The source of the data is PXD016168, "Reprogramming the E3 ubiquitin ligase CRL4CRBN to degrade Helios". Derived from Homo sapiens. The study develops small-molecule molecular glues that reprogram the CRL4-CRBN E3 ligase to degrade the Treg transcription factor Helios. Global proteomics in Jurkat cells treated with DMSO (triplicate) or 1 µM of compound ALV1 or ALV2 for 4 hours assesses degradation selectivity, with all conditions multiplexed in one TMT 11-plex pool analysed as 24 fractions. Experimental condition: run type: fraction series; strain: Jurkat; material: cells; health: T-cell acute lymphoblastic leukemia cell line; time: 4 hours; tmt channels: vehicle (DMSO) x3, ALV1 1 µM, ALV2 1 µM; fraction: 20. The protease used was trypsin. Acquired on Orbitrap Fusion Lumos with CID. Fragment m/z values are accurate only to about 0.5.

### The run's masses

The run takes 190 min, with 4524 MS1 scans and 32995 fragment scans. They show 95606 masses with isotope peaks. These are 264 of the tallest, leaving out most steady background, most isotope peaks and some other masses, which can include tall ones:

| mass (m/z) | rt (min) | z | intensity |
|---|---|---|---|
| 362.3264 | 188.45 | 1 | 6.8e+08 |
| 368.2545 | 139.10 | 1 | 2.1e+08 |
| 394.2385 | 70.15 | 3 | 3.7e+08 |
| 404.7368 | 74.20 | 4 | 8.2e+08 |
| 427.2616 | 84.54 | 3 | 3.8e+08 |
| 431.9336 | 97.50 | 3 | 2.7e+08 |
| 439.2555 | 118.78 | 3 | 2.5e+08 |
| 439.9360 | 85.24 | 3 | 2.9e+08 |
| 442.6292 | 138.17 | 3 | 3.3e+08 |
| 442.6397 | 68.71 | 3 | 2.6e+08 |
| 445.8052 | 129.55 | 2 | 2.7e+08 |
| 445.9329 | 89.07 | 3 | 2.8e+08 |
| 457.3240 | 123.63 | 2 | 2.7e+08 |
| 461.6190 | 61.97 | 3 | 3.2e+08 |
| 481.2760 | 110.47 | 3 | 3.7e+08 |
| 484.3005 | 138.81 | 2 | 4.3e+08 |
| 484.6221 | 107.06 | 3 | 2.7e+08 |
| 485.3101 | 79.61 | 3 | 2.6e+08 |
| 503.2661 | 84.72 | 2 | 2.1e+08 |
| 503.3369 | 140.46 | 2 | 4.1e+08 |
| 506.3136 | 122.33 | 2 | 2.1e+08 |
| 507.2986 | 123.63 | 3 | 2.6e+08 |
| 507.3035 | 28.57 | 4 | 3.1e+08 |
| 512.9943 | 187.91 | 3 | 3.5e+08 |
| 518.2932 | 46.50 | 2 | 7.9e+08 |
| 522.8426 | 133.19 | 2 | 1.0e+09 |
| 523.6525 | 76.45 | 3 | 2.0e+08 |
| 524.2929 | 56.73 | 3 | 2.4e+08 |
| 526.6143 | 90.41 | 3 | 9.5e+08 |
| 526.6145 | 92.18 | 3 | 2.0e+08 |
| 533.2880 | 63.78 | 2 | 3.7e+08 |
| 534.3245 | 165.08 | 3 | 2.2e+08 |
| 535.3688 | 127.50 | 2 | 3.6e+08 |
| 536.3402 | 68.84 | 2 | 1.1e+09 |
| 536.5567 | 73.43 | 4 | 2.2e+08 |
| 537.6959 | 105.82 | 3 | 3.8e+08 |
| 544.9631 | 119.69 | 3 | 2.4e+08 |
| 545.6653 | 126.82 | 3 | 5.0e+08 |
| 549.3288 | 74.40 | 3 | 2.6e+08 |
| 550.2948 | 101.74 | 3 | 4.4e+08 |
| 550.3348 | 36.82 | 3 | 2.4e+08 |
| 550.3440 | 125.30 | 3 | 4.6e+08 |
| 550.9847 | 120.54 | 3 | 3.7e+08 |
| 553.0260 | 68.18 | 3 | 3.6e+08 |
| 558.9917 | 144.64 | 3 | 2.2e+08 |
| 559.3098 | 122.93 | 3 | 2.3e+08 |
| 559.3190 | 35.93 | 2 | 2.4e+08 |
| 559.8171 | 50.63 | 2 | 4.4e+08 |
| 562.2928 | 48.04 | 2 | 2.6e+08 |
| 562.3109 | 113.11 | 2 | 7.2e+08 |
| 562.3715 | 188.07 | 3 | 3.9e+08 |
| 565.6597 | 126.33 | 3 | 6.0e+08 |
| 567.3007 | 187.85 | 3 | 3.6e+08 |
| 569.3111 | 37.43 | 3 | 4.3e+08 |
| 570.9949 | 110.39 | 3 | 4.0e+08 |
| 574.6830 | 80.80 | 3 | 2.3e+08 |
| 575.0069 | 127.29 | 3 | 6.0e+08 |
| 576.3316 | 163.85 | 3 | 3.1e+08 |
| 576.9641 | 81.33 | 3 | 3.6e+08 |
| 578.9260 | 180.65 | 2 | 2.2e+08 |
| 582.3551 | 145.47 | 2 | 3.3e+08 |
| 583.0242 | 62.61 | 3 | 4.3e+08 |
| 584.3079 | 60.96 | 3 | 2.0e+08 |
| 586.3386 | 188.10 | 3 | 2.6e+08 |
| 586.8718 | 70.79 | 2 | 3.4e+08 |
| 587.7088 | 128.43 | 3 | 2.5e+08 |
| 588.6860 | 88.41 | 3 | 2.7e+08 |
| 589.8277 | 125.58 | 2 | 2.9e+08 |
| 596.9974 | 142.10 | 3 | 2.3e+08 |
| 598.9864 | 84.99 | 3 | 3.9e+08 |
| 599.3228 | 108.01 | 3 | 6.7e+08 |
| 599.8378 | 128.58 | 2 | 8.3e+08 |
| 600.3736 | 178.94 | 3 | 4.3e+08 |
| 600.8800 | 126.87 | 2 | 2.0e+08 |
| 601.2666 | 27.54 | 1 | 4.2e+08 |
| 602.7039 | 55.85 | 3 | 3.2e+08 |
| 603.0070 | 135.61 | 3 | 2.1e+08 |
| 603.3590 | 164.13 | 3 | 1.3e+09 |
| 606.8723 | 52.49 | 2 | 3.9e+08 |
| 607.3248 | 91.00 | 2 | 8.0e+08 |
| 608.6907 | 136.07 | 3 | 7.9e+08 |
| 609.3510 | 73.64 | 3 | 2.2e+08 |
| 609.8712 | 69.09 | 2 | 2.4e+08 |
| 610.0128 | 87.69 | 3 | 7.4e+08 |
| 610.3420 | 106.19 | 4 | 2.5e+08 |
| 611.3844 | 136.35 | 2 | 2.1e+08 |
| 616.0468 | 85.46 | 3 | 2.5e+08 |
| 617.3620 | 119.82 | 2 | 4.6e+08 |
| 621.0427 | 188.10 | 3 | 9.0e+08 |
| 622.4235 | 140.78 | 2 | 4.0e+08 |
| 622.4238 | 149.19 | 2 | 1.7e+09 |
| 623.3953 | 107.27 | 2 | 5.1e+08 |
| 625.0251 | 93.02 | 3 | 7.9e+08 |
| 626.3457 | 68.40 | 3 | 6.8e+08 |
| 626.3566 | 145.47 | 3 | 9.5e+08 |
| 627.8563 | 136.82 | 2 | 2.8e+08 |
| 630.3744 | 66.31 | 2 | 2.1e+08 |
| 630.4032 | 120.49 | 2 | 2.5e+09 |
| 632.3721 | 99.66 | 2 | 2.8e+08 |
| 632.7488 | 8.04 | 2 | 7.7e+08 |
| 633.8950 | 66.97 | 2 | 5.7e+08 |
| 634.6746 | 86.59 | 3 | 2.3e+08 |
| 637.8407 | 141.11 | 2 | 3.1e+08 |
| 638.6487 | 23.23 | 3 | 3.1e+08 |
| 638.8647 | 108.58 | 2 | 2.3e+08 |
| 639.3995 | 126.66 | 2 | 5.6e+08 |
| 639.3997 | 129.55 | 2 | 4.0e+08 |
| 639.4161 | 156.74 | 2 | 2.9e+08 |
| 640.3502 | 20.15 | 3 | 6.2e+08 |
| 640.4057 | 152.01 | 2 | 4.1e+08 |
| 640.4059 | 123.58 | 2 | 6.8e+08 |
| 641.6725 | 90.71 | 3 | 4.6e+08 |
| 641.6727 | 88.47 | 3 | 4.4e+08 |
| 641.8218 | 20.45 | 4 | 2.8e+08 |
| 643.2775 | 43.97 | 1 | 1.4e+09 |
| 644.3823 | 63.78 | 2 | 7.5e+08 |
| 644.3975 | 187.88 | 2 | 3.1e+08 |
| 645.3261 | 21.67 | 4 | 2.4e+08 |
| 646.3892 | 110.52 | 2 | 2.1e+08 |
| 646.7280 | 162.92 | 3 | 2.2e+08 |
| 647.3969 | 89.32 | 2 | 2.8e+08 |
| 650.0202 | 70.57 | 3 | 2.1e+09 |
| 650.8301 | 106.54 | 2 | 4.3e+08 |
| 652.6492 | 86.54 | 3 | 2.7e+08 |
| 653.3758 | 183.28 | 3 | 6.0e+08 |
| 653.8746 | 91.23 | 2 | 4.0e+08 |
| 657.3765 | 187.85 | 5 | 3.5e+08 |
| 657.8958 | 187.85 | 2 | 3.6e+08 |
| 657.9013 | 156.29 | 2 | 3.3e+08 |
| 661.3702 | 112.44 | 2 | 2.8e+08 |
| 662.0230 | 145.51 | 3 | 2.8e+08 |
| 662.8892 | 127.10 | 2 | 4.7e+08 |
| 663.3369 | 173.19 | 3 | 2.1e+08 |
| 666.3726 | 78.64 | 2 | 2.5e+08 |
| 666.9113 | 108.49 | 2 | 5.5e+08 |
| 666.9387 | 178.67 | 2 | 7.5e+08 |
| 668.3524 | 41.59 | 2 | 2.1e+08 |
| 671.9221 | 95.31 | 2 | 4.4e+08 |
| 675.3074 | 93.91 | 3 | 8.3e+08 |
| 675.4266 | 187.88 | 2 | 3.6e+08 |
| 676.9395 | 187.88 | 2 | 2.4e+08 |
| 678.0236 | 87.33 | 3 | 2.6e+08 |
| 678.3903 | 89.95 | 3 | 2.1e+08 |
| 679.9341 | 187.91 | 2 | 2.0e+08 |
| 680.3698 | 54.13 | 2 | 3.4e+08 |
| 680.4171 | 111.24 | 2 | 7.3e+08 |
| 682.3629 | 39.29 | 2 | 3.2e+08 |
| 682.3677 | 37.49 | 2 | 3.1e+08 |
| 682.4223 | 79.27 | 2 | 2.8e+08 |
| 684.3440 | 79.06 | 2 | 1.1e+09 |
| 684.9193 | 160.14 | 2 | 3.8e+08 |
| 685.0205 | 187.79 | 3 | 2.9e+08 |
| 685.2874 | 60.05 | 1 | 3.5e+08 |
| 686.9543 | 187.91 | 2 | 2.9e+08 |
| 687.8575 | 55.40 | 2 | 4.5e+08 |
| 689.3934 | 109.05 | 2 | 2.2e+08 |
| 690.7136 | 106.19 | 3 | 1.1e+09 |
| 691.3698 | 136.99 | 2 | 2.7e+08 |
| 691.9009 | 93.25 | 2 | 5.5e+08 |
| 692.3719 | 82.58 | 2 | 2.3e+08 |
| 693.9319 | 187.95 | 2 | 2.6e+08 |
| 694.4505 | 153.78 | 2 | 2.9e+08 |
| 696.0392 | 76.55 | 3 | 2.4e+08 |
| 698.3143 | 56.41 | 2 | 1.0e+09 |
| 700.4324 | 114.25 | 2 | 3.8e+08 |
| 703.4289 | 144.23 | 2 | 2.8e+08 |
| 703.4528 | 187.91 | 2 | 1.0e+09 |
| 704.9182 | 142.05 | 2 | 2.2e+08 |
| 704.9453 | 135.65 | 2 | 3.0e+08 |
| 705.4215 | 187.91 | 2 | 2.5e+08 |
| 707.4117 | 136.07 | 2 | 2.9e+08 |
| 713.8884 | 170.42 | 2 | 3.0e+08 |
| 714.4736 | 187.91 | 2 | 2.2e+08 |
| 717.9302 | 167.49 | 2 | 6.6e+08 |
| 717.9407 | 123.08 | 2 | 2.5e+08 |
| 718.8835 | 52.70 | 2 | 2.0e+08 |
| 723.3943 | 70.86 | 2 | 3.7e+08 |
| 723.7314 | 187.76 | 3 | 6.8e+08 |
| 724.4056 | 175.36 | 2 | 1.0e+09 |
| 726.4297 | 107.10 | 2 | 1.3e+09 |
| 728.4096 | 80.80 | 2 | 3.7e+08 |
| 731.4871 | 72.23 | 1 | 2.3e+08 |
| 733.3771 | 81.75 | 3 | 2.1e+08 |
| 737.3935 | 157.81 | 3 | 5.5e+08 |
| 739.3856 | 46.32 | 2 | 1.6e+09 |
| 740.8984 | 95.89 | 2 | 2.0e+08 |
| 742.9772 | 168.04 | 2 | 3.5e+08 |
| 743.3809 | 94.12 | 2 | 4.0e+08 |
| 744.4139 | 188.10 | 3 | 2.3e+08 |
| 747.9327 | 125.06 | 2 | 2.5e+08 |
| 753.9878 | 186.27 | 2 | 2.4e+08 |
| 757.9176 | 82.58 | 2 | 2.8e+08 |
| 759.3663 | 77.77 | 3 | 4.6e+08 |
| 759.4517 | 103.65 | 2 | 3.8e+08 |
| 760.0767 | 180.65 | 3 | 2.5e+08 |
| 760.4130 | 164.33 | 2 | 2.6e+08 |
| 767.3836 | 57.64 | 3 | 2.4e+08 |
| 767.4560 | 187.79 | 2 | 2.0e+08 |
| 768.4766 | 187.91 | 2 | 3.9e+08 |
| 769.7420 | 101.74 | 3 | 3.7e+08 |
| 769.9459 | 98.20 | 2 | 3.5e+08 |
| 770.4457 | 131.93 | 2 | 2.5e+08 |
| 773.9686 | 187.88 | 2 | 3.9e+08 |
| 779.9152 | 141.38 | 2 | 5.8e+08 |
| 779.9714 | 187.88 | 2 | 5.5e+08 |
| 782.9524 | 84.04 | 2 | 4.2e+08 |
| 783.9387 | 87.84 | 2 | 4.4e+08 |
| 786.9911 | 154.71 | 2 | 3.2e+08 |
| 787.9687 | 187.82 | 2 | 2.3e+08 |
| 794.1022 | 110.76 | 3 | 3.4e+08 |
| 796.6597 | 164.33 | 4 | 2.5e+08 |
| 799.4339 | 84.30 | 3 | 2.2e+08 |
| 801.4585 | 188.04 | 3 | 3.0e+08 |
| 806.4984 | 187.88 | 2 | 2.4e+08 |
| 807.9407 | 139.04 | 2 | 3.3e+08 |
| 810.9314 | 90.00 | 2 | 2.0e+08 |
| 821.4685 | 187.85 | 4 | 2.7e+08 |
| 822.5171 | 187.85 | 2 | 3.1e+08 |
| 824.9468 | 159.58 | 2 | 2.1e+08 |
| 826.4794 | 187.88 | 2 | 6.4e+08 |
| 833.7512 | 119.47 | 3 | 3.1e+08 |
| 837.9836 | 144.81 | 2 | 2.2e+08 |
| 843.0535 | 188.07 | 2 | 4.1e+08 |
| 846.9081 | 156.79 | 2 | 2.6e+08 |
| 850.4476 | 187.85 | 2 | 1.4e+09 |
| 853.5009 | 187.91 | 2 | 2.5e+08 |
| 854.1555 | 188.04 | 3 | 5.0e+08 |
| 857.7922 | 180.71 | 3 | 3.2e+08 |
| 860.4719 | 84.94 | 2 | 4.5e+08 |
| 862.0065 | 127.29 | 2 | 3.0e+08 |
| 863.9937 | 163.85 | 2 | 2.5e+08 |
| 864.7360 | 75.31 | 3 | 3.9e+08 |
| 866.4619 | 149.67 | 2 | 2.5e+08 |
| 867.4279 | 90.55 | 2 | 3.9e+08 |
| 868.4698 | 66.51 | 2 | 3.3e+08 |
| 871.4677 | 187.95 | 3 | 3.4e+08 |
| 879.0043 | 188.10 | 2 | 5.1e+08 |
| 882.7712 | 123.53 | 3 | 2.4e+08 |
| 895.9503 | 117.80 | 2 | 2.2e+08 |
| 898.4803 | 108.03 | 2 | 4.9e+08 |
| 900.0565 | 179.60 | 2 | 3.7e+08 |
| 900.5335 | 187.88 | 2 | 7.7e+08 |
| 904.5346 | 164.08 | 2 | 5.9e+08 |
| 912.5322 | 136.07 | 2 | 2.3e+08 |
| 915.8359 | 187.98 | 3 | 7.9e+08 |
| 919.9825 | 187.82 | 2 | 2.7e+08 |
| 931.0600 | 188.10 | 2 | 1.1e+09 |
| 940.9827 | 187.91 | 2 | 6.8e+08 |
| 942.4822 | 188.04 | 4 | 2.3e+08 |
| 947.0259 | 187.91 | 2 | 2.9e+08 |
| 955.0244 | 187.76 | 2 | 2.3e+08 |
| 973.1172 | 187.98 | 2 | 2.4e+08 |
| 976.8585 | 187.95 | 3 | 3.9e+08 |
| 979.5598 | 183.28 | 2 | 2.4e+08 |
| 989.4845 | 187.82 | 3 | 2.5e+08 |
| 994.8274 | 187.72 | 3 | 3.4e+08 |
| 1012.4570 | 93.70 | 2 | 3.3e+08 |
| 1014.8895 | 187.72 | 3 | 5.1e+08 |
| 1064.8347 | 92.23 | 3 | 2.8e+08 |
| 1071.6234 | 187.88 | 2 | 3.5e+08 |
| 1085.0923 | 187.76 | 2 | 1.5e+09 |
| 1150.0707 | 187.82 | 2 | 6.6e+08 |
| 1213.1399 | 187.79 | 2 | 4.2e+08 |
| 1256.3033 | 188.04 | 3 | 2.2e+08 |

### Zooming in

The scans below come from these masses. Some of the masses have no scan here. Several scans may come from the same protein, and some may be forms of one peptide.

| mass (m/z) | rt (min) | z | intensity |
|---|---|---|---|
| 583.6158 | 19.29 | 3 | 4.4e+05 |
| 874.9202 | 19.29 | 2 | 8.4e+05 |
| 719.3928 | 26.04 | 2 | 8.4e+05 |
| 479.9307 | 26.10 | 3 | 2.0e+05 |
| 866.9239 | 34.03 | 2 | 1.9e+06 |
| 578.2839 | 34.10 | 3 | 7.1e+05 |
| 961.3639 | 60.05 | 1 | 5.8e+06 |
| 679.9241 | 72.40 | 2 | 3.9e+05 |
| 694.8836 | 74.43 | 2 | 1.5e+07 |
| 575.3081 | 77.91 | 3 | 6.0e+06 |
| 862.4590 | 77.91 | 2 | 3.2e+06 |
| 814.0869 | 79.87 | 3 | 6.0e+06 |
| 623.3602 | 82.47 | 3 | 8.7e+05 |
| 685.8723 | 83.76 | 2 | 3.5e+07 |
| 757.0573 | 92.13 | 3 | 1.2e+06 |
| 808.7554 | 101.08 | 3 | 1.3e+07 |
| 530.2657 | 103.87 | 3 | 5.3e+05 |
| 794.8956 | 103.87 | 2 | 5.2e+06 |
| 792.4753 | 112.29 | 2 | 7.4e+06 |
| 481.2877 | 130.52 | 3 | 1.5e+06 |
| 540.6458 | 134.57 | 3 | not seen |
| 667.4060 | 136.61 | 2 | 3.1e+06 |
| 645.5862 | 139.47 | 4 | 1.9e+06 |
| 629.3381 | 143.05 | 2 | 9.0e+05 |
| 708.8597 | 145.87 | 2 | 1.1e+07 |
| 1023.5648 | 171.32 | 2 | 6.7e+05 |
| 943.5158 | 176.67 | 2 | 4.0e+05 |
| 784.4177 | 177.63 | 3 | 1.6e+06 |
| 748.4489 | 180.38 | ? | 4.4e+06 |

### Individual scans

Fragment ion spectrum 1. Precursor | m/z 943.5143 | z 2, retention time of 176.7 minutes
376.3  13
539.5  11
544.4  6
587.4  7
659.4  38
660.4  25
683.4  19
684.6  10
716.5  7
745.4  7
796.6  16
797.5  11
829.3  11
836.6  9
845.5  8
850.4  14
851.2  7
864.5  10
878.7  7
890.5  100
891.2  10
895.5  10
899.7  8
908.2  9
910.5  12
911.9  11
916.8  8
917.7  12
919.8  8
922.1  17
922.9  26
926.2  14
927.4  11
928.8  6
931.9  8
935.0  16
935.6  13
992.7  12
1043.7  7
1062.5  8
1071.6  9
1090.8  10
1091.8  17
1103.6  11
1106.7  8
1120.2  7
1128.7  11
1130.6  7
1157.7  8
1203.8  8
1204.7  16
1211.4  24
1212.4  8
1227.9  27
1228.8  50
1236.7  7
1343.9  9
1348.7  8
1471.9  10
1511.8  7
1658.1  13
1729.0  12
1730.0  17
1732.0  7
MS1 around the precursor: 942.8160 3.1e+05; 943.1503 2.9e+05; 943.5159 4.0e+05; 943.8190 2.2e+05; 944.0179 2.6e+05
Proposed peptide: [+229.1629]-WQDANFVLGSYK[+229.1629]
Estimated confidence: near certain, 99%
Fragment annotation: b3 (659.4); y9 (1227.9); y4 (683.4); y5 (796.6); y1 (376.3); y2 (539.5); y6 (895.5); b8 (1203.8); y6-NH3 (878.7); b2 (544.4)

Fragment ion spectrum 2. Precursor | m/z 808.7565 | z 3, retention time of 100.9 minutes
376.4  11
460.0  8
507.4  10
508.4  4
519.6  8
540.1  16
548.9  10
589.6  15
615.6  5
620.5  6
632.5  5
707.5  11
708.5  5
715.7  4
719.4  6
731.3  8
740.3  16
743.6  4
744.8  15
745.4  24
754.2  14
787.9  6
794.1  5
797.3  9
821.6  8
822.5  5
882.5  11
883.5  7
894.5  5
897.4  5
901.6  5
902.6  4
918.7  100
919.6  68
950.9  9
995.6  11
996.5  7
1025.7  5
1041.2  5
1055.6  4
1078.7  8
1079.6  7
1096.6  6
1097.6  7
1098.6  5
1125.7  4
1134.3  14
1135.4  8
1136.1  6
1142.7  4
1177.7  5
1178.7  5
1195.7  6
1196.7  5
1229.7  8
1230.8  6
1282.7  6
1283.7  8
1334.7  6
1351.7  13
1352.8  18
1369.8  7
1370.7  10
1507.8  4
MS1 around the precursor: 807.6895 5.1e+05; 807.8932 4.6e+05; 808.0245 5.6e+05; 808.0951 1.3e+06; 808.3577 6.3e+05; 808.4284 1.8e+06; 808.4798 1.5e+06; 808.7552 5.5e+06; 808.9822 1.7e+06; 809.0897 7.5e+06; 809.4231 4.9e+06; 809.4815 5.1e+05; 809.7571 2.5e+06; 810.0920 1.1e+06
Proposed peptide: [+229.1629]-DGTESYLTVSSHPNSLMK[+229.1629]
Estimated confidence: near certain, 99%
Fragment annotation: y6 (918.7); y6 13C (919.6); b9-H2O^2 (589.6); b12^2 (754.2); b11-H2O (1351.7); b7 (995.6); y4 (707.5); y1 (376.4); b6 (882.5); b8^2 (548.9); y2 (507.4); b8-H2O (1078.7); y6^2 (460.0); y5 (821.6); y9 (1229.7); b11 (1369.8); b7 13C (996.5); b8-H2O 13C (1079.6); b6 13C (883.5); b10 (1282.7); b8 (1096.6); b5 (719.4); y3 (620.5); y9 13C (1230.8); b9 (1195.7); y5 13C (822.5); b4 (632.5); b9 13C (1196.7); y9^2 (615.6); y4 13C (708.5); b9-H2O (1177.7); y6-NH3 (901.6); y7 (1055.6); y11^2 (715.7); y8-NH3 (1125.7); y2 13C (508.4); y8 (1142.7)

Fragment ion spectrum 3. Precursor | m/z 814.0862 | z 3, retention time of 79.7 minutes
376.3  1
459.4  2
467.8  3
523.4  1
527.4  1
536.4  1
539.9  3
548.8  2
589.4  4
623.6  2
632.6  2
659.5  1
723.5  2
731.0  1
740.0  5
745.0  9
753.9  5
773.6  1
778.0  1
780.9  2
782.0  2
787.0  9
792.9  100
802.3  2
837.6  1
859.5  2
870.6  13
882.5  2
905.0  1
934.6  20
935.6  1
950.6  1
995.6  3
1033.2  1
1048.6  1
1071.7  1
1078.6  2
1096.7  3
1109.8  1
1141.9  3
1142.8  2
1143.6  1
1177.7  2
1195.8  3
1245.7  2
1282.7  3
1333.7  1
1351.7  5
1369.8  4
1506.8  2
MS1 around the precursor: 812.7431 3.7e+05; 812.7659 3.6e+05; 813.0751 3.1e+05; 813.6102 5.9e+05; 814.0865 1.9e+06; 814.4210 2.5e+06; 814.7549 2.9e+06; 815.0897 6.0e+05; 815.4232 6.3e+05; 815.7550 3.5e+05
Relative to scan 2, the neutral mass is about 15.99 Da heavier. Recurring here: scan 2's b4, b6, b7, b8, b9, b10, b11 and b12^2. Moved by the same mass, divided by the ion's charge: scan 2's y6 to 934.6, y6^2 to 467.8, y9 to 1245.7.
Proposed peptide: [+229.1629]-DGTESYLTVSSHPNSLM[+15.9949]K[+229.1629]
Estimated confidence: near certain, 99%
Fragment annotation: y6 (934.6); b12-H2O^2 (745.0); b11-H2O (1351.7); b12^2 (753.9); b9-H2O^2 (589.4); b11 (1369.8); b10 (1282.7); b8 (1096.7); b7 (995.6); b9 (1195.8); y6^2 (467.8); b6 (882.5); b8-H2O (1078.6); b4 (632.6); y9 (1245.7); y6 13C (935.6)

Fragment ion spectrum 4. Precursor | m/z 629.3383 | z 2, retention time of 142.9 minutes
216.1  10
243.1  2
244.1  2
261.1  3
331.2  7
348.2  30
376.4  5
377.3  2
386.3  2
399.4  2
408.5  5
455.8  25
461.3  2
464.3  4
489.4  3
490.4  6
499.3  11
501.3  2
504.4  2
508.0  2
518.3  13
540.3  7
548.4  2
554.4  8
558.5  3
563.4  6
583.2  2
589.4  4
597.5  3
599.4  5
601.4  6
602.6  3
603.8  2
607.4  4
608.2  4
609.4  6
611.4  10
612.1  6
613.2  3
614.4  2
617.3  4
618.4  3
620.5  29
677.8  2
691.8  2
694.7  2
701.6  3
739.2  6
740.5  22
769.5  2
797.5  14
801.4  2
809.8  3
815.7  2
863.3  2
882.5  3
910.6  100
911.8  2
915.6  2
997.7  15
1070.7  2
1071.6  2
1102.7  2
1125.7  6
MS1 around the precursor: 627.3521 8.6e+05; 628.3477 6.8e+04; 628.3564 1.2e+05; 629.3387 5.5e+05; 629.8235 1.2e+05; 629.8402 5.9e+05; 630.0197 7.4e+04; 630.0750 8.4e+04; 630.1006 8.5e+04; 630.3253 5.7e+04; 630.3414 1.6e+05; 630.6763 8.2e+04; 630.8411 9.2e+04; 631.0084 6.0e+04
Proposed peptide: [+229.1629]-FSYIGLSQN
Estimated confidence: near certain, 99%
Fragment annotation: b6 (910.6); y3 (348.2); prec-H2O^2 (620.5); b4 (740.5); b7 (997.7); b5 (797.5); y5 (518.3); y3-NH3 (331.2); b8 (1125.7); b3-H2O (609.4); a3 (599.4); b2 (464.3); y2 (261.1); b6 13C (911.8); y4 (461.3); b1 (377.3); y2-H2O (243.1)

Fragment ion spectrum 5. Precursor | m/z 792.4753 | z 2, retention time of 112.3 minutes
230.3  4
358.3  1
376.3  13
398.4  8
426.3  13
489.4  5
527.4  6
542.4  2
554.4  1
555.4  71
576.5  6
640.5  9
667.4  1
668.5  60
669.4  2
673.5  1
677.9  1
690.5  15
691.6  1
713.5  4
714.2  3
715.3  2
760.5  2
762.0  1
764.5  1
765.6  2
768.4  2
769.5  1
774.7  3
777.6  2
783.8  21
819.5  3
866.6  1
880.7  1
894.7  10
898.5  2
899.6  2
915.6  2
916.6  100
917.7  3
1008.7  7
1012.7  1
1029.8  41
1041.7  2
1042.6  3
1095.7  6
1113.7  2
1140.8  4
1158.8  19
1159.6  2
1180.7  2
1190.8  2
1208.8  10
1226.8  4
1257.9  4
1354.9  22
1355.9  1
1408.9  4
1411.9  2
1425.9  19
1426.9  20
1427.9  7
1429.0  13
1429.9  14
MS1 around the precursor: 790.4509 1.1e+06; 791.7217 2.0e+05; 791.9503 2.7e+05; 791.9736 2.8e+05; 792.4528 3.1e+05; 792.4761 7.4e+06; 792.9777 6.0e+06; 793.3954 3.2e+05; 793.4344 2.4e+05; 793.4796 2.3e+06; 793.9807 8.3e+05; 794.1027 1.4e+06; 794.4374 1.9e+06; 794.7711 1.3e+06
Proposed peptide: [+229.1629]-PVELPENSLK[+229.1629]
Estimated confidence: near certain, 99%
Fragment annotation: y6 (916.6); b3 (555.4); b4 (668.5); y7 (1029.8); prec-H2O^2 (783.8); y8 (1158.8); y4 (690.5); b2 (426.3); y1 (376.3); b9 (1208.8); b6 (894.7); a4 (640.5); a2 (398.4); b7 (1008.7); y3 (576.5); b8 (1095.7); a3 (527.4); y2 (489.4); y9 (1257.9); y8-H2O (1140.8); y6 13C (917.7); y5 (819.5); a9 (1180.7); b9-H2O (1190.8); b5 (765.6); y6-NH3 (899.6); b4 13C (669.4); y4 13C (691.6)

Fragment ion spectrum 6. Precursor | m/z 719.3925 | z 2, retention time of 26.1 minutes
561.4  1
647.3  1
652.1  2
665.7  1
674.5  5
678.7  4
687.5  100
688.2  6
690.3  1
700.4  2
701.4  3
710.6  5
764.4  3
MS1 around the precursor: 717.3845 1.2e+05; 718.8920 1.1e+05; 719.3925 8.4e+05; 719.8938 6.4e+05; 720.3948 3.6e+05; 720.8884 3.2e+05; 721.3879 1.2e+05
Proposed peptide: [+229.1629]-TGM[+15.9949]NDLNAK[+229.1629]
Estimated confidence: very likely, 90%
Fragment annotation: y4 (674.5); prec-H2O^2 (710.6); b5 (764.4)

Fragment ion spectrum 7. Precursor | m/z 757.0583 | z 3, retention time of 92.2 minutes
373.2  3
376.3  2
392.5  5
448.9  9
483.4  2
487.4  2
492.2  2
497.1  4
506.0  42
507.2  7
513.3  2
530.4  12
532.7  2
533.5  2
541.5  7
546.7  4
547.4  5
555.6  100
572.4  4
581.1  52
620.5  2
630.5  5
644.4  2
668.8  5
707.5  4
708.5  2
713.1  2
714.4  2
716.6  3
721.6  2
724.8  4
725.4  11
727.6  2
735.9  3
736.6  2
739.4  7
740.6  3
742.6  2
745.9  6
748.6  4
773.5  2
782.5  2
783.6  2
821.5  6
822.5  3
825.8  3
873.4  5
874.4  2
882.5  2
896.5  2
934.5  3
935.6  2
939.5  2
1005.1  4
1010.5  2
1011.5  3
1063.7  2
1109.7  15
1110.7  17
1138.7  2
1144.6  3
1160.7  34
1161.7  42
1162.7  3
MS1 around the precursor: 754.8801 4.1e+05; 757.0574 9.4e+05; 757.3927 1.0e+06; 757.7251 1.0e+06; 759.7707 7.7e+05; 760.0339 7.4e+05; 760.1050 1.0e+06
Proposed peptide: [+229.1629]-HQSSNLNVPELNSINMSR
Estimated confidence: near certain, 99%
Fragment annotation: b8^2 (555.6); y10^2 (581.1); b7^2 (506.0); y10 (1160.7); b8 (1109.7); b6^2 (448.9); y7 (821.5); y11^2 (630.5); y6 (707.5); y7 13C (822.5); y8 (934.5); y3-NH3 (376.3); y5 (620.5)

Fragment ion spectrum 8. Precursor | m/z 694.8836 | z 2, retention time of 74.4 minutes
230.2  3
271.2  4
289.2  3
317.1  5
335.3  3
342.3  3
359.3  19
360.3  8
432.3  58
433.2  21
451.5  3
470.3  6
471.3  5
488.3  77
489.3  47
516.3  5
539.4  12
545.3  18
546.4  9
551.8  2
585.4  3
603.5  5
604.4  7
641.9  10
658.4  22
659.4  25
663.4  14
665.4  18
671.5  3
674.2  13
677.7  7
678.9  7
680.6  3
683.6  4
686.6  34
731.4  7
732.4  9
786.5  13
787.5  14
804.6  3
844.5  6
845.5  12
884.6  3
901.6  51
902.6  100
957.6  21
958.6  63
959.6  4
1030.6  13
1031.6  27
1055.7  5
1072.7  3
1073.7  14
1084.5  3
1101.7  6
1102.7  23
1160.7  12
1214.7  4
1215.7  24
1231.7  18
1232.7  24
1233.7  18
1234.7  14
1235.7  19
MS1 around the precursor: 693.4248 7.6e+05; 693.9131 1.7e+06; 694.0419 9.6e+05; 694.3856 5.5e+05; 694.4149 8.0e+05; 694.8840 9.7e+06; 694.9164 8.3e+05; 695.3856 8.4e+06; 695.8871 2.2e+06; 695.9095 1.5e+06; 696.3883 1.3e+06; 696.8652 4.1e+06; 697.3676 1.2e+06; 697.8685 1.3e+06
Proposed peptide: [+229.1629]-SDLIQDEALR
Estimated confidence: near certain, 99%
Fragment annotation: y4 (488.3); b2 (432.3); b6 (901.6); b4 (658.4); b2 13C (433.2); y8 (957.6); y3 (359.3); b3 (545.3); b7 (1030.6); b5 (786.5); y6 (731.4); b8 (1101.7); y7 (844.5); b1 (317.1); y9-NH3 (1055.7); y2-NH3 (271.2); b9 (1214.7); b6-NH3 (884.6); y9 (1072.7); a1 (289.2); y3-NH3 (342.3); y5-H2O (585.4); b8-NH3 (1084.5)

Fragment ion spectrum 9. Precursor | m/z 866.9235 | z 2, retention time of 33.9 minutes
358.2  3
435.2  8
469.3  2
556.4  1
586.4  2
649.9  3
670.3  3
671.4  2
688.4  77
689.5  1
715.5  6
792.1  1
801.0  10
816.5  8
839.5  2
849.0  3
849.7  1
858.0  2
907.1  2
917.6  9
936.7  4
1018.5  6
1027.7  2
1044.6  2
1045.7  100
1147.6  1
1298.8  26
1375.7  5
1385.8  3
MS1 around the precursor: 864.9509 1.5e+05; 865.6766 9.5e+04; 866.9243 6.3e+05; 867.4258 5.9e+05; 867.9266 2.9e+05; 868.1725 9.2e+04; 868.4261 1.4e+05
Proposed peptide: [+229.1629]-QPMETTQPGVSQSN
Estimated confidence: near certain, 99%
Fragment annotation: b7 (1045.7); y7 (688.4); b10 (1298.8); b6 or y9 (917.6); y8 or b5 (816.5); y4 (435.2); y10 (1018.5); b4 (715.5); y13 (1375.7); y7-H2O (670.3); b11 (1385.8); b1 (358.2); b7-H2O (1027.7); b3 (586.4); y7 13C (689.5)

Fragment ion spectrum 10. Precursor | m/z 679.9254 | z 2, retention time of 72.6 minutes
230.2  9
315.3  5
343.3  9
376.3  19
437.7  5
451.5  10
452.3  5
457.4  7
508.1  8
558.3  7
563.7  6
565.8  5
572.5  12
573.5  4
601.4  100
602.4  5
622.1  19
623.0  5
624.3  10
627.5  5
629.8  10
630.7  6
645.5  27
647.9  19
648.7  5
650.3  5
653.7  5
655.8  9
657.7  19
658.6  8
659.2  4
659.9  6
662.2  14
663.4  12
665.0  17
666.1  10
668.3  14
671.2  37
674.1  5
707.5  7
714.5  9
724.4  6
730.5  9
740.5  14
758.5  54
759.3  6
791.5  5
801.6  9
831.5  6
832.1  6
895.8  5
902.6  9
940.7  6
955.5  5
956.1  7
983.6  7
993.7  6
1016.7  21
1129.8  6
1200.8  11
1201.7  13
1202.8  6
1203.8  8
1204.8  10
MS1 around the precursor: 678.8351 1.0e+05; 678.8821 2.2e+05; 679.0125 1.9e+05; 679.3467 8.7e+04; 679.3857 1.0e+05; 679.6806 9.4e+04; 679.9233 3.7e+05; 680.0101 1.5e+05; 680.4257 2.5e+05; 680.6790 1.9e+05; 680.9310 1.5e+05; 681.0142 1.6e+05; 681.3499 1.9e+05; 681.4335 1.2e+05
Proposed peptide: [+229.1629]-LNTSLPQK[+229.1629]
Estimated confidence: likely, 80%
Competing matches: [+229.1629]-LNTSIPQK[+229.1629] (long shot, 15%)
Fragment annotation (first sequence): y3 (601.4); b5 (758.5); prec-H2O^2 (671.2); b4 (645.5); y7 (1016.7); y1 (376.3); b5-H2O (740.5); y5 (801.6); a5 (730.5); y6 (902.6); b1 (343.3); y4 (714.5); b2 (457.4); b3 (558.3); b7 (983.6); a1 (315.3); b4-H2O (627.5); y3 13C (602.4)

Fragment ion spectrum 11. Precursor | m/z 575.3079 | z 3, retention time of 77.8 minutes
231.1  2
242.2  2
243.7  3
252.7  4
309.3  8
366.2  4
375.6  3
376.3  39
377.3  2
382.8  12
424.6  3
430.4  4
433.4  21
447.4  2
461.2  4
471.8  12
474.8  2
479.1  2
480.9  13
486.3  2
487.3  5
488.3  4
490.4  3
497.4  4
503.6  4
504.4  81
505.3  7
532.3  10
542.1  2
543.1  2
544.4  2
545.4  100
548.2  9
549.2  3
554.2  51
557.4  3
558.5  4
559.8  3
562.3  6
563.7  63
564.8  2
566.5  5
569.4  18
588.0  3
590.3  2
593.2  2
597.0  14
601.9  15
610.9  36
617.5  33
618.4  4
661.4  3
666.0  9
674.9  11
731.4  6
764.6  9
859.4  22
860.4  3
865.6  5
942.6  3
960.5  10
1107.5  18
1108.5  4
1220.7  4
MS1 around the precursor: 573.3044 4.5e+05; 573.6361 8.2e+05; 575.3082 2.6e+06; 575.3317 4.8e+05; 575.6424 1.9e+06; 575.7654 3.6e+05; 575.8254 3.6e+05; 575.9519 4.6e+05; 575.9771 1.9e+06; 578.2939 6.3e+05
Proposed peptide: [+229.1629]-EGEWQTM[+15.9949]IQK[+229.1629]
Estimated confidence: near certain, 99%
Fragment annotation: b3 (545.4); y2 (504.4); b7^2 (554.2); y1 (376.3); b8^2 (610.9); y3 (617.5); b5 (859.4); y5^2 (433.4); prec-H2O^3 (569.4); b7 (1107.5); b8-H2O^2 (601.9); b6^2 (480.9); b6-H2O^2 (471.8); y4^2 (382.8); b6 (960.5); y4 (764.6); b9-H2O^2 (666.0); y3^2 (309.3); y2 13C (505.3); b4 (731.4); y5 (865.6); y2-NH3 (487.3); b7 13C (1108.5); y3 13C (618.4); b8 (1220.7); y6^2 (497.4); b5^2 (430.4); b6-H2O (942.6); b5 13C (860.4); y7^2 (590.3); y1 13C (377.3)

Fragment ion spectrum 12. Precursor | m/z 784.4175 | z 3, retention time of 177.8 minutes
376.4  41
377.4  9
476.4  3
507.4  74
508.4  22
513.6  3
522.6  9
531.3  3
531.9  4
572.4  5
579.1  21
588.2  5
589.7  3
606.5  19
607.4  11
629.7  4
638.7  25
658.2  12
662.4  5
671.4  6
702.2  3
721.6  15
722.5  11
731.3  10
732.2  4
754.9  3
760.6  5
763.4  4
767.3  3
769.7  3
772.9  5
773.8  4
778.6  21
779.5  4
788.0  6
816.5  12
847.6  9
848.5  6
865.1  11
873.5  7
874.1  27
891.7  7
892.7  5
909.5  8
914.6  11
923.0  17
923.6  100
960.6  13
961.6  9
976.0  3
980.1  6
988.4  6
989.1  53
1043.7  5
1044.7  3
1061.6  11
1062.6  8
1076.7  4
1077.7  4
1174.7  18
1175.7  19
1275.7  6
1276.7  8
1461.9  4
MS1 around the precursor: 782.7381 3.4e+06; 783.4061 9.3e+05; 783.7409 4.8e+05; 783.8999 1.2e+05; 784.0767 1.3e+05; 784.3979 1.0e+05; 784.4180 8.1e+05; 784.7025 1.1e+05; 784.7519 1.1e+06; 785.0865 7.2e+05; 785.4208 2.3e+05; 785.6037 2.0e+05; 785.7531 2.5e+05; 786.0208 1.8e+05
Proposed peptide: [+229.1629]-MDGEGQLTLTGQLGDVMK[+229.1629]
Estimated confidence: near certain, 99%
Fragment annotation: y2 (507.4); y1 (376.4); b10^2 (638.7); y2 13C (508.4); y5 (778.6); b9-H2O^2 (579.1); y3 (606.5); b9 (1174.7); b16^2 (923.0); y4 (721.6); b7 (960.6); b11-H2O^2 (658.2); b8 (1061.6); b12^2 (731.3); b6 (847.6); b7 13C (961.6); y1 13C (377.4); b8 13C (1062.6); y6 (891.7); b10 (1275.7); b6 13C (848.5); b4 (662.4); b8-H2O (1043.7); y5-H2O (760.6); y6 13C (892.7); y8 (1076.7); y5 13C (779.5); b2 (476.4)

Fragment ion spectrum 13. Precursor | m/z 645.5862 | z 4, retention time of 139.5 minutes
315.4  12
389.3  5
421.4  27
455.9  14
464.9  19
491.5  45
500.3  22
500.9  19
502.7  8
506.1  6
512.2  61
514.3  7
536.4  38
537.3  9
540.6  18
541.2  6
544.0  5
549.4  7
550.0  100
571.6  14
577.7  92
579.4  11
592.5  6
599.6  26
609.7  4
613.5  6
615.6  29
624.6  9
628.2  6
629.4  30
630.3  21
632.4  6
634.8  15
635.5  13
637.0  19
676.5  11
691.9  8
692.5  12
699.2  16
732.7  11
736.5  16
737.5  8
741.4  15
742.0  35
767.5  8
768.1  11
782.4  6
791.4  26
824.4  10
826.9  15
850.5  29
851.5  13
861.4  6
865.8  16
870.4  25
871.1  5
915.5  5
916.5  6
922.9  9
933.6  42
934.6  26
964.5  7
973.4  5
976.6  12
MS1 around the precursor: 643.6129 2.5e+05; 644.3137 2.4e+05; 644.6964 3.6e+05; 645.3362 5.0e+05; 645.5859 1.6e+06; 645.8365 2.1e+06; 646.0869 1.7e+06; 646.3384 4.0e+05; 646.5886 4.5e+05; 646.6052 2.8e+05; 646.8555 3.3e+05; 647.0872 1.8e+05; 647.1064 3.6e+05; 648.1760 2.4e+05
Proposed peptide: [+229.1629]-FHDPDSAVVAQHLT[-18.0106]NTVFVDR
Estimated confidence: very likely, 90%
Fragment annotation: b8^2 or b13^3 (550.0); b14^3 (577.7); b12^3 (512.2); y8 (933.6); y4 (536.4); b3 (629.4); y7 (850.5); b5^2 (421.4); y8 13C (934.6); b9^2 (599.6); y16^2 (870.4); b7^2 (500.3); b6^2 (464.9); y6 (736.5); b11^2 (699.2); b14^2 (865.8); y15^2 (826.9); y13^2 (741.4); y5 (635.5); y7 13C (851.5); b3^2 (315.4); y4 13C (537.3); b15^2 (922.9); y6 13C (737.5); b12^2 (767.5); y12^2 (691.9); b2 (514.3); y8-NH3 (916.5); y10^2 (592.5); y3 (389.3); y8-H2O (915.5)

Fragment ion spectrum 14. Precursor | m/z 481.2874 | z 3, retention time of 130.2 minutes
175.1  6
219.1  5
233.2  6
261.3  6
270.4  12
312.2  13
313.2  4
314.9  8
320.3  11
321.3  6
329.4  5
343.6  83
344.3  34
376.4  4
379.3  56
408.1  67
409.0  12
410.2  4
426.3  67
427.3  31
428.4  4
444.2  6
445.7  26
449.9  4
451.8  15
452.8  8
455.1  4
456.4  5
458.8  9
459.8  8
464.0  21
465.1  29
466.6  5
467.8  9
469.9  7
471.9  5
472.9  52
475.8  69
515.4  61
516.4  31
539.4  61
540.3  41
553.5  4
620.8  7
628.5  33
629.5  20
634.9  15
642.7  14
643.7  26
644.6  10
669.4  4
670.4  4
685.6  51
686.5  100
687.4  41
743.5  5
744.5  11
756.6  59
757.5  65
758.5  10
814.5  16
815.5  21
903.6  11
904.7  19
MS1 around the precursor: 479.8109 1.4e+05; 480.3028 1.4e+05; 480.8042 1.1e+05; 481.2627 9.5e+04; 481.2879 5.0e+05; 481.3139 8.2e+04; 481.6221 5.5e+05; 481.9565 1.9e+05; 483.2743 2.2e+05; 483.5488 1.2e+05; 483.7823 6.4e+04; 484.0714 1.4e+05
Proposed peptide: [+229.1629]-TLALGAFLNHR
Estimated confidence: near certain, 99%
Fragment annotation: y5 (686.5); b5^2 or y5^2 (343.6); y7^2 (408.1); y3 (426.3); y6 (757.5); b3 (515.4); y4 (539.4); b6 (756.6); b5 (685.6); y5 13C (687.4); b4 (628.5); y7 (814.5); y2 (312.2); y4^2 (270.4); b7 (903.6); y6 13C (758.5); b4^2 (314.9); b2 (444.2); y1 (175.1); y5-NH3 (669.4)

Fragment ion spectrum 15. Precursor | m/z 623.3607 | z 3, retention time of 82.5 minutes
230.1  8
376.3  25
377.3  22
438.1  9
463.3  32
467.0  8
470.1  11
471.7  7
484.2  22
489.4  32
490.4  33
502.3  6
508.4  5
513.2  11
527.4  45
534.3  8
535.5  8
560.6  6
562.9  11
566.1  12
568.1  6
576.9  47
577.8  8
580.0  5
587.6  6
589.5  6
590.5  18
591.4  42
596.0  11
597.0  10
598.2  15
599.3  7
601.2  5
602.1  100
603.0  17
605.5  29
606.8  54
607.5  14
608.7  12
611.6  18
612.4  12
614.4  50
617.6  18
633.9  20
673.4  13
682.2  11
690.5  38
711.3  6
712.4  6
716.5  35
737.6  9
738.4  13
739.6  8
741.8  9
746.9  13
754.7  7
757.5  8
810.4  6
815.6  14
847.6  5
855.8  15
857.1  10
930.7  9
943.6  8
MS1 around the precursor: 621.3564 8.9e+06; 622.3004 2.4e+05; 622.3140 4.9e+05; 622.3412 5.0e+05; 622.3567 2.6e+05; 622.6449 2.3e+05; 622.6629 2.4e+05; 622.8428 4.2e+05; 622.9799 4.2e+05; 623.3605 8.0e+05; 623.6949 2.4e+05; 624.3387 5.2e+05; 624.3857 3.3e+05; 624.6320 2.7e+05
Proposed peptide: [+229.1629]-DLSQHDQVNLLK[+229.1629]
Estimated confidence: near certain, 99%
Fragment annotation: b8^2 (576.9); b7^2 or b3-H2O (527.4); b10^2 (690.5); y4 (716.5); b6^2 (463.3); y2 (489.4); y1 (376.3); b9^2 (633.9); prec-H2O^3 (617.6); y5 (815.6); b4 (673.4); b11^2 (746.9); y6 (943.6); y8-H2O^2 (589.5); b5 (810.4)

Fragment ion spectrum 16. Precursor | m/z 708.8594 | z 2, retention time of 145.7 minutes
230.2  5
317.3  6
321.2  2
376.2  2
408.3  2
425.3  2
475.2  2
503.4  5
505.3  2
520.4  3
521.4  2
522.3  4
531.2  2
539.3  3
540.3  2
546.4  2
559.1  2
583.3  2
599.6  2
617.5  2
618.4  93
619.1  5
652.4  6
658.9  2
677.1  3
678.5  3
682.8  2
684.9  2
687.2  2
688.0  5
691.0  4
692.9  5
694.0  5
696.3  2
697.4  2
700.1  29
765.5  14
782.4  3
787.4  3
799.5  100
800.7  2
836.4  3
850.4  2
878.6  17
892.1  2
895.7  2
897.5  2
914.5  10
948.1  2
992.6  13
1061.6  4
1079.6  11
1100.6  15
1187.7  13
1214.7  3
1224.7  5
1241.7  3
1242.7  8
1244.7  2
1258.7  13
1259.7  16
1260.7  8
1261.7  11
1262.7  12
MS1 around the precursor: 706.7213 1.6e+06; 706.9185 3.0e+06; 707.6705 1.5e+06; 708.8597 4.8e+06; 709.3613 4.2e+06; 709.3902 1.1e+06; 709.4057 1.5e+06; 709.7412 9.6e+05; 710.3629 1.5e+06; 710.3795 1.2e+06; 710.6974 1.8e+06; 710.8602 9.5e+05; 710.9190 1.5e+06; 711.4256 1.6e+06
Proposed peptide: [+229.1629]-SWDFLNSYR
Estimated confidence: near certain, 99%
Fragment annotation: y6 (799.5); b3 (618.4); prec-H2O^2 (700.1); b5 (878.6); y8 (1100.6); b4 (765.5); b6 (992.6); b7 (1079.6); y7 (914.5); b8 (1242.7); y5 (652.4); b1 (317.3); b8-H2O (1224.7); b2 (503.4); b7-H2O (1061.6); y4-NH3 (522.3); y4 (539.3); a8 (1214.7); y6-NH3 (782.4); y3 (425.3); y6 13C (800.7); y3-NH3 (408.3); y7-NH3 (897.5)

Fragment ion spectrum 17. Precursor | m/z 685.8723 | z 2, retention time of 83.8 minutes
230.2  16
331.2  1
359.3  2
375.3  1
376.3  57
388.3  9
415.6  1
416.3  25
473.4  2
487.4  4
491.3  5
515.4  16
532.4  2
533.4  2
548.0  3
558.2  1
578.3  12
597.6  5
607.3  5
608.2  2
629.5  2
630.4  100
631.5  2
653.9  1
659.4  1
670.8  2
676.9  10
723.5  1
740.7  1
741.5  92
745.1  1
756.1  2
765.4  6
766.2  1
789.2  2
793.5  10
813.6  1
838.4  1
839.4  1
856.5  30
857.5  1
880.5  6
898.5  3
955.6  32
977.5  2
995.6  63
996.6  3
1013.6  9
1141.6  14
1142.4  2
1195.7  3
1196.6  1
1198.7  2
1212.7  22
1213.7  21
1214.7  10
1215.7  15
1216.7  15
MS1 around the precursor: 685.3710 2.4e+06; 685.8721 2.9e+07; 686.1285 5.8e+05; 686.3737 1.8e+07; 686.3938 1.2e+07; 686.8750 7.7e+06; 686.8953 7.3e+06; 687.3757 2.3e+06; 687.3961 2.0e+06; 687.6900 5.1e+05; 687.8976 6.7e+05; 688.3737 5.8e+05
Proposed peptide: [+229.1629]-WVDYSDK[+229.1629]
Estimated confidence: near certain, 99%
Fragment annotation: b3 (630.4); y4 (741.5); b6 (995.6); y1 (376.3); y6 (955.6); y5 (856.5); b1 (416.3); b2 (515.4); y3 (578.3); prec-H2O^2 (676.9); b4 (793.5); a1 (388.3); b5 (880.5); y2 (491.3); a2 (487.4); b6 13C (996.6); b6-H2O (977.5); b3 13C (631.5); y5 13C (857.5)

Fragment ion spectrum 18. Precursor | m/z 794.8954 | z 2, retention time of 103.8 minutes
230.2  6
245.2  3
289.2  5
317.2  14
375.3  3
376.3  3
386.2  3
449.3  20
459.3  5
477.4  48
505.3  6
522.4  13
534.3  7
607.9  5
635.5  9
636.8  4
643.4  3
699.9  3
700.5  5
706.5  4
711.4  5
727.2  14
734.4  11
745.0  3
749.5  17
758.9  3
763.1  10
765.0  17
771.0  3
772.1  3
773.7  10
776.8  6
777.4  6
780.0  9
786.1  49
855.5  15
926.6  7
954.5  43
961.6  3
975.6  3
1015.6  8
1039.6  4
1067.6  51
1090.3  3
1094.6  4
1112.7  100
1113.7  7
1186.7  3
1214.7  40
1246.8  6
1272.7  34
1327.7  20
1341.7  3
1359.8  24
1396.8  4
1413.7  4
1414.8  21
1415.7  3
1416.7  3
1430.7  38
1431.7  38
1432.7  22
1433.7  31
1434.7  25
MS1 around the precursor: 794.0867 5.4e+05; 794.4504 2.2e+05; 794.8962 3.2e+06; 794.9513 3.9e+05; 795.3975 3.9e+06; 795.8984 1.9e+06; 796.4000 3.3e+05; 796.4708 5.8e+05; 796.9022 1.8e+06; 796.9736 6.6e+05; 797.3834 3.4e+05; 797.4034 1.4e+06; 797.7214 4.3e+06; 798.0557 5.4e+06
Proposed peptide: [+229.1629]-SC[+57.0215]PC[+57.0215]GYIFISR
Estimated confidence: near certain, 99%
Fragment annotation: y9 (1112.7); b7 (1067.6); prec-H2O^2 (786.1); b2 (477.4); b6 (954.5); b8 (1214.7); y10 (1272.7); b10 (1414.8); b9 (1327.7); a2 (449.3); y7 (855.5); b1 (317.2); y4 (522.4); b4 (734.4); y5 (635.5); y8 (1015.6); y9 13C (1113.7); a6 (926.6); y4-NH3 (505.3); b2-H2O (459.3); a1 (289.2); a4 (706.5); y10^2 (636.8); a7 (1039.6); b10-H2O (1396.8); y9-H2O (1094.6); y3 (375.3); y2-NH3 (245.2); b10 13C (1415.7); a8 (1186.7)

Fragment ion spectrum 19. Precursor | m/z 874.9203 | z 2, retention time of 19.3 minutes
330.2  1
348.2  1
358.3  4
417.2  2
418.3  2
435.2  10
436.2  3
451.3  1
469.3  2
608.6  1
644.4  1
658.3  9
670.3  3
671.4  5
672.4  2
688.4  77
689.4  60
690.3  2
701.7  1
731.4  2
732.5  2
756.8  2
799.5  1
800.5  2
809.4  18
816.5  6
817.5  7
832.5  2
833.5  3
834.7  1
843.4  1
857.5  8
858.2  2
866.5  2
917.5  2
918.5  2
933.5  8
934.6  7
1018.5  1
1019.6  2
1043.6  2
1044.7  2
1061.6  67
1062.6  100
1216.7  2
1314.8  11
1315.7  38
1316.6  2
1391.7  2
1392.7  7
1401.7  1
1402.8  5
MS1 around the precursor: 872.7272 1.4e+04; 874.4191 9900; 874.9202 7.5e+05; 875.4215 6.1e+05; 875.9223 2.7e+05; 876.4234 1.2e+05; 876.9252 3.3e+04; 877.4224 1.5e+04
Compared with scan 9, the neutral mass is about 15.99 Da heavier. Recurring here: that scan's b1, y4 and y7. Moved by the same mass: scan 9's b4 to 731.4, b7 to 1061.6, b10 to 1314.8, b11 to 1401.7.
Proposed peptide: [+229.1629]-QPM[+15.9949]ETTQPGVSQSN
Estimated confidence: near certain, 99%
Fragment annotation: y7 (688.4); b7 (1061.6); b10 (1314.8); y4 (435.2); b6 (933.5); y8 (816.5); y7-NH3 (671.4); b1 (358.3); y7-H2O (670.3); y4 13C (436.2); b5 (832.5); b7-NH3 (1044.7); y7-NH3 13C (672.4); b4 (731.4); b7-H2O (1043.6); y3 (348.2); b11 (1401.7)

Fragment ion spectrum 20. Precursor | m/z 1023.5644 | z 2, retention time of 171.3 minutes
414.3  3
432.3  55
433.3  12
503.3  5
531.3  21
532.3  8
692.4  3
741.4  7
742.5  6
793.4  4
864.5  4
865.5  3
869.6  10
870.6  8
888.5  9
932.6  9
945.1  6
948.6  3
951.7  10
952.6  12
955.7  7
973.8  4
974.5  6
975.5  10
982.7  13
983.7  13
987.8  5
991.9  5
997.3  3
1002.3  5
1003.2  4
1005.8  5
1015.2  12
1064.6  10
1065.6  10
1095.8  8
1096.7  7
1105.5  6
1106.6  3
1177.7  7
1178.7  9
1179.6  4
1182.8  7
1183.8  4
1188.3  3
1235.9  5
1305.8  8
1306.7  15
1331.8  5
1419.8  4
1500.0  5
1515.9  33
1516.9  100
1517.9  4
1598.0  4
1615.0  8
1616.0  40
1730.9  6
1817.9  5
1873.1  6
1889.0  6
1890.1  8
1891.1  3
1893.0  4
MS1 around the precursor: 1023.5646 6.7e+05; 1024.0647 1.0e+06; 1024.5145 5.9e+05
Proposed peptide: [+229.1629]-SDVPIQLLSATNQFQR
Estimated confidence: near certain, 99%
Fragment annotation: b2 (432.3); y13 (1515.9); b3 (531.3); b7 (982.7); y9 (1064.6); y8 (951.7); b6 (869.6); b8 (1095.8); y14 (1615.0); y11 (1305.8); b3 13C (532.3); b8 13C (1096.7); b5 (741.4); b9 (1182.8); y10 (1177.7); a3 (503.3); b10-H2O (1235.9); y7 (864.5); b9 13C (1183.8); y6 (793.4); y14-NH3 (1598.0); b2-H2O (414.3); y5 (692.4)

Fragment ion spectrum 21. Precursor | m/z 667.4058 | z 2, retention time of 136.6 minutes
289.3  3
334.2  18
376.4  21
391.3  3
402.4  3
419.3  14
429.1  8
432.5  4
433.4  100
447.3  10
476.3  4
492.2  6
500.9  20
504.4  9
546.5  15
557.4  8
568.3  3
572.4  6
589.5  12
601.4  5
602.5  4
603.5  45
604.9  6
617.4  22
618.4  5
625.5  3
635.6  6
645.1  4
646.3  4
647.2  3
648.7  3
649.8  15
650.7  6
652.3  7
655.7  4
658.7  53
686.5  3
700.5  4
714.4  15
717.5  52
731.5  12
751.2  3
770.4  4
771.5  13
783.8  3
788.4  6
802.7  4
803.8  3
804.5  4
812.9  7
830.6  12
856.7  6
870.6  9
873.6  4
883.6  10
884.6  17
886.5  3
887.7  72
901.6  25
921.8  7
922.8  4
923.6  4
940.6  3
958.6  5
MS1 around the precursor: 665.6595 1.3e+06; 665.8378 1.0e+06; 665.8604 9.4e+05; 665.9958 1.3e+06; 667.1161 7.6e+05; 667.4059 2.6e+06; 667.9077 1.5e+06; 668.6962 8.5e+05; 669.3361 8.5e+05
Proposed peptide: YGLIGLNGIGK[+229.1629]
Estimated confidence: near certain, 99%
Fragment annotation: y2 (433.4); y7 (887.7); prec-H2O^2 (658.7); y5 (717.5); y4 (603.5); b9 (901.6); b6 (617.4); y1 (376.4); y8^2 (500.9); b3 (334.2); b9-NH3 (884.6); y3 (546.5); b7-NH3 (714.4); a4 (419.3); b8-NH3 (771.5); b7 (731.5); a6 (589.5); y6 (830.6); b4 (447.3); b9-H2O (883.6); b5 (504.4); y7-NH3 (870.6); y9^2 (557.4); b8 (788.4); b10 (958.6); b6 13C (618.4); a5 (476.3); a9 (873.6); y5-NH3 (700.5); b8-H2O (770.4); b10-H2O (940.6)

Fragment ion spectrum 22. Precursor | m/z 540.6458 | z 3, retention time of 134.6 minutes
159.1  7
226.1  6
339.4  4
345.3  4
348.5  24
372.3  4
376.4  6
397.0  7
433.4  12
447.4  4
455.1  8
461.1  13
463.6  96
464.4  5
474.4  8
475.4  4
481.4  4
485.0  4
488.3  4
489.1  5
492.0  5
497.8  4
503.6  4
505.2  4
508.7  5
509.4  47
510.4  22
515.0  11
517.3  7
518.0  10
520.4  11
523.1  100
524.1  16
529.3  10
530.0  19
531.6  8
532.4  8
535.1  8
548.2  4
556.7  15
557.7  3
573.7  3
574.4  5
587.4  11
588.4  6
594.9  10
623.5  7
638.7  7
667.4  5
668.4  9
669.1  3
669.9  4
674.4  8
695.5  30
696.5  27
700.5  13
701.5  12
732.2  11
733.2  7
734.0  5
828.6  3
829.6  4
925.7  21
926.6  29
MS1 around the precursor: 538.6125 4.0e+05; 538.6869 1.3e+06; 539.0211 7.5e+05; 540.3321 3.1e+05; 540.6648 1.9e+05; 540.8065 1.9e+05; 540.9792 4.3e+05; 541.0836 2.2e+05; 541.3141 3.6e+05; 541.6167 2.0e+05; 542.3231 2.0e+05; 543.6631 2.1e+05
Proposed peptide: [+229.1629]-AAHWPQLLEAVR
Estimated confidence: near certain, 99%
Fragment annotation: y8^2 (463.6); b3 (509.4); b4 (695.5); b4^2 (348.5); y8 (925.7); y9^2 (556.7); y6 (700.5); b6^2 (461.1); y5 (587.4); y4 (474.4); imm W (159.1); a3 (481.4); b2 (372.3); y3 (345.3); y7 (828.6)

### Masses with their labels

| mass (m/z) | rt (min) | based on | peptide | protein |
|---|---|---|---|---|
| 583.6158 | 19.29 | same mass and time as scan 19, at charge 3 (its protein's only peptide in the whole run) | [+229.1629]-QPM[+15.9949]ETTQPGVSQSN | TSPYL5 (rests on one peptide) |
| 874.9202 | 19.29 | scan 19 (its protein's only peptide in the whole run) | [+229.1629]-QPM[+15.9949]ETTQPGVSQSN | TSPYL5 (rests on one peptide) |
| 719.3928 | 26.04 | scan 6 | [+229.1629]-TGM[+15.9949]NDLNAK[+229.1629] | PARG |
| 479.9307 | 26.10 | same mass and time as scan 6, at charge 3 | [+229.1629]-TGM[+15.9949]NDLNAK[+229.1629] | PARG |
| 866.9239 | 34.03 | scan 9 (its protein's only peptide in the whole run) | [+229.1629]-QPMETTQPGVSQSN | TSPYL5 (rests on one peptide) |
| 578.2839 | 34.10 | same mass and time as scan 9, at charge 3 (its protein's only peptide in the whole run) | [+229.1629]-QPMETTQPGVSQSN | TSPYL5 (rests on one peptide) |
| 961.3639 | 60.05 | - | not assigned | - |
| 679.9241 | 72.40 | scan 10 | [+229.1629]-LNTSLPQK[+229.1629] (I or L uncertain) | RAPGEF6 (or a close relative) |
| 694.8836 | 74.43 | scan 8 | [+229.1629]-SDLIQDEALR | NSMCE2 |
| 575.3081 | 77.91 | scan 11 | [+229.1629]-EGEWQTM[+15.9949]IQK[+229.1629] | RANBP9 |
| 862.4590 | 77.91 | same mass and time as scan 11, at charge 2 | [+229.1629]-EGEWQTM[+15.9949]IQK[+229.1629] | RANBP9 |
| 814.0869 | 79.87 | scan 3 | [+229.1629]-DGTESYLTVSSHPNSLM[+15.9949]K[+229.1629] | PLK1 |
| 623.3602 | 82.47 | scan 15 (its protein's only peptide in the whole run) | [+229.1629]-DLSQHDQVNLLK[+229.1629] | NR1D2 (rests on one peptide) |
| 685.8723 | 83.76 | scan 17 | [+229.1629]-WVDYSDK[+229.1629] | PLK1 |
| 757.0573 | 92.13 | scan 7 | [+229.1629]-HQSSNLNVPELNSINMSR | RANBP9 |
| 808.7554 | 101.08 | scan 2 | [+229.1629]-DGTESYLTVSSHPNSLMK[+229.1629] | PLK1 |
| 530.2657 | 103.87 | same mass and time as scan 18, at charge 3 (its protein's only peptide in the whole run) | [+229.1629]-SC[+57.0215]PC[+57.0215]GYIFISR | C16orf87 (rests on one peptide) |
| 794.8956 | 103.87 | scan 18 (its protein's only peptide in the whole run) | [+229.1629]-SC[+57.0215]PC[+57.0215]GYIFISR | C16orf87 (rests on one peptide) |
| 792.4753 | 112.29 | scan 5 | [+229.1629]-PVELPENSLK[+229.1629] | TCP11L1 |
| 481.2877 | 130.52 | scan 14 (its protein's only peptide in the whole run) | [+229.1629]-TLALGAFLNHR | TOMM40 (rests on one peptide) |
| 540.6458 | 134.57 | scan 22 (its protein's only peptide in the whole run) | [+229.1629]-AAHWPQLLEAVR | KLHL21 (rests on one peptide) |
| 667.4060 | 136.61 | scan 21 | YGLIGLNGIGK[+229.1629] | ABCF2 |
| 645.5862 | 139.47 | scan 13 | [+229.1629]-FHDPDSAVVAQHLT[-18.0106]NTVFVDR | SRSF11 |
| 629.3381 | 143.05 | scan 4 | [+229.1629]-FSYIGLSQN | RANBP9 |
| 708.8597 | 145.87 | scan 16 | [+229.1629]-SWDFLNSYR | RAPGEF6 |
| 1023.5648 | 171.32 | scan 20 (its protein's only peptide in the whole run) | [+229.1629]-SDVPIQLLSATNQFQR | ARHGEF18 (rests on one peptide) |
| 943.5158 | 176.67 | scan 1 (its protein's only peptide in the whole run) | [+229.1629]-WQDANFVLGSYK[+229.1629] | UNKL (rests on one peptide) |
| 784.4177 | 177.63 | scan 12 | [+229.1629]-MDGEGQLTLTGQLGDVMK[+229.1629] | LONP2 |
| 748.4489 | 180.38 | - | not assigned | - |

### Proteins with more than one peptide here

- Scans 2, 3 and 17: 2 peptides of Serine/threonine-protein kinase PLK1 (PLK1, P53350). These scans cover residues 414-420 and 457-474 of its 603 residues.
- Scans 4, 7 and 11: 3 peptides of Ran-binding protein 9 (RANBP9, Q96S59). These scans cover residues 175-183, 362-371 and 532-549 of its 729 residues.
- Scans 10 and 16: 2 peptides of Rap guanine nucleotide exchange factor 6 (RAPGEF6, Q8TEU7). These scans cover residues 1203-1210 and 1384-1392 of its 1601 residues. 1 of the peptides could also come from a close relative.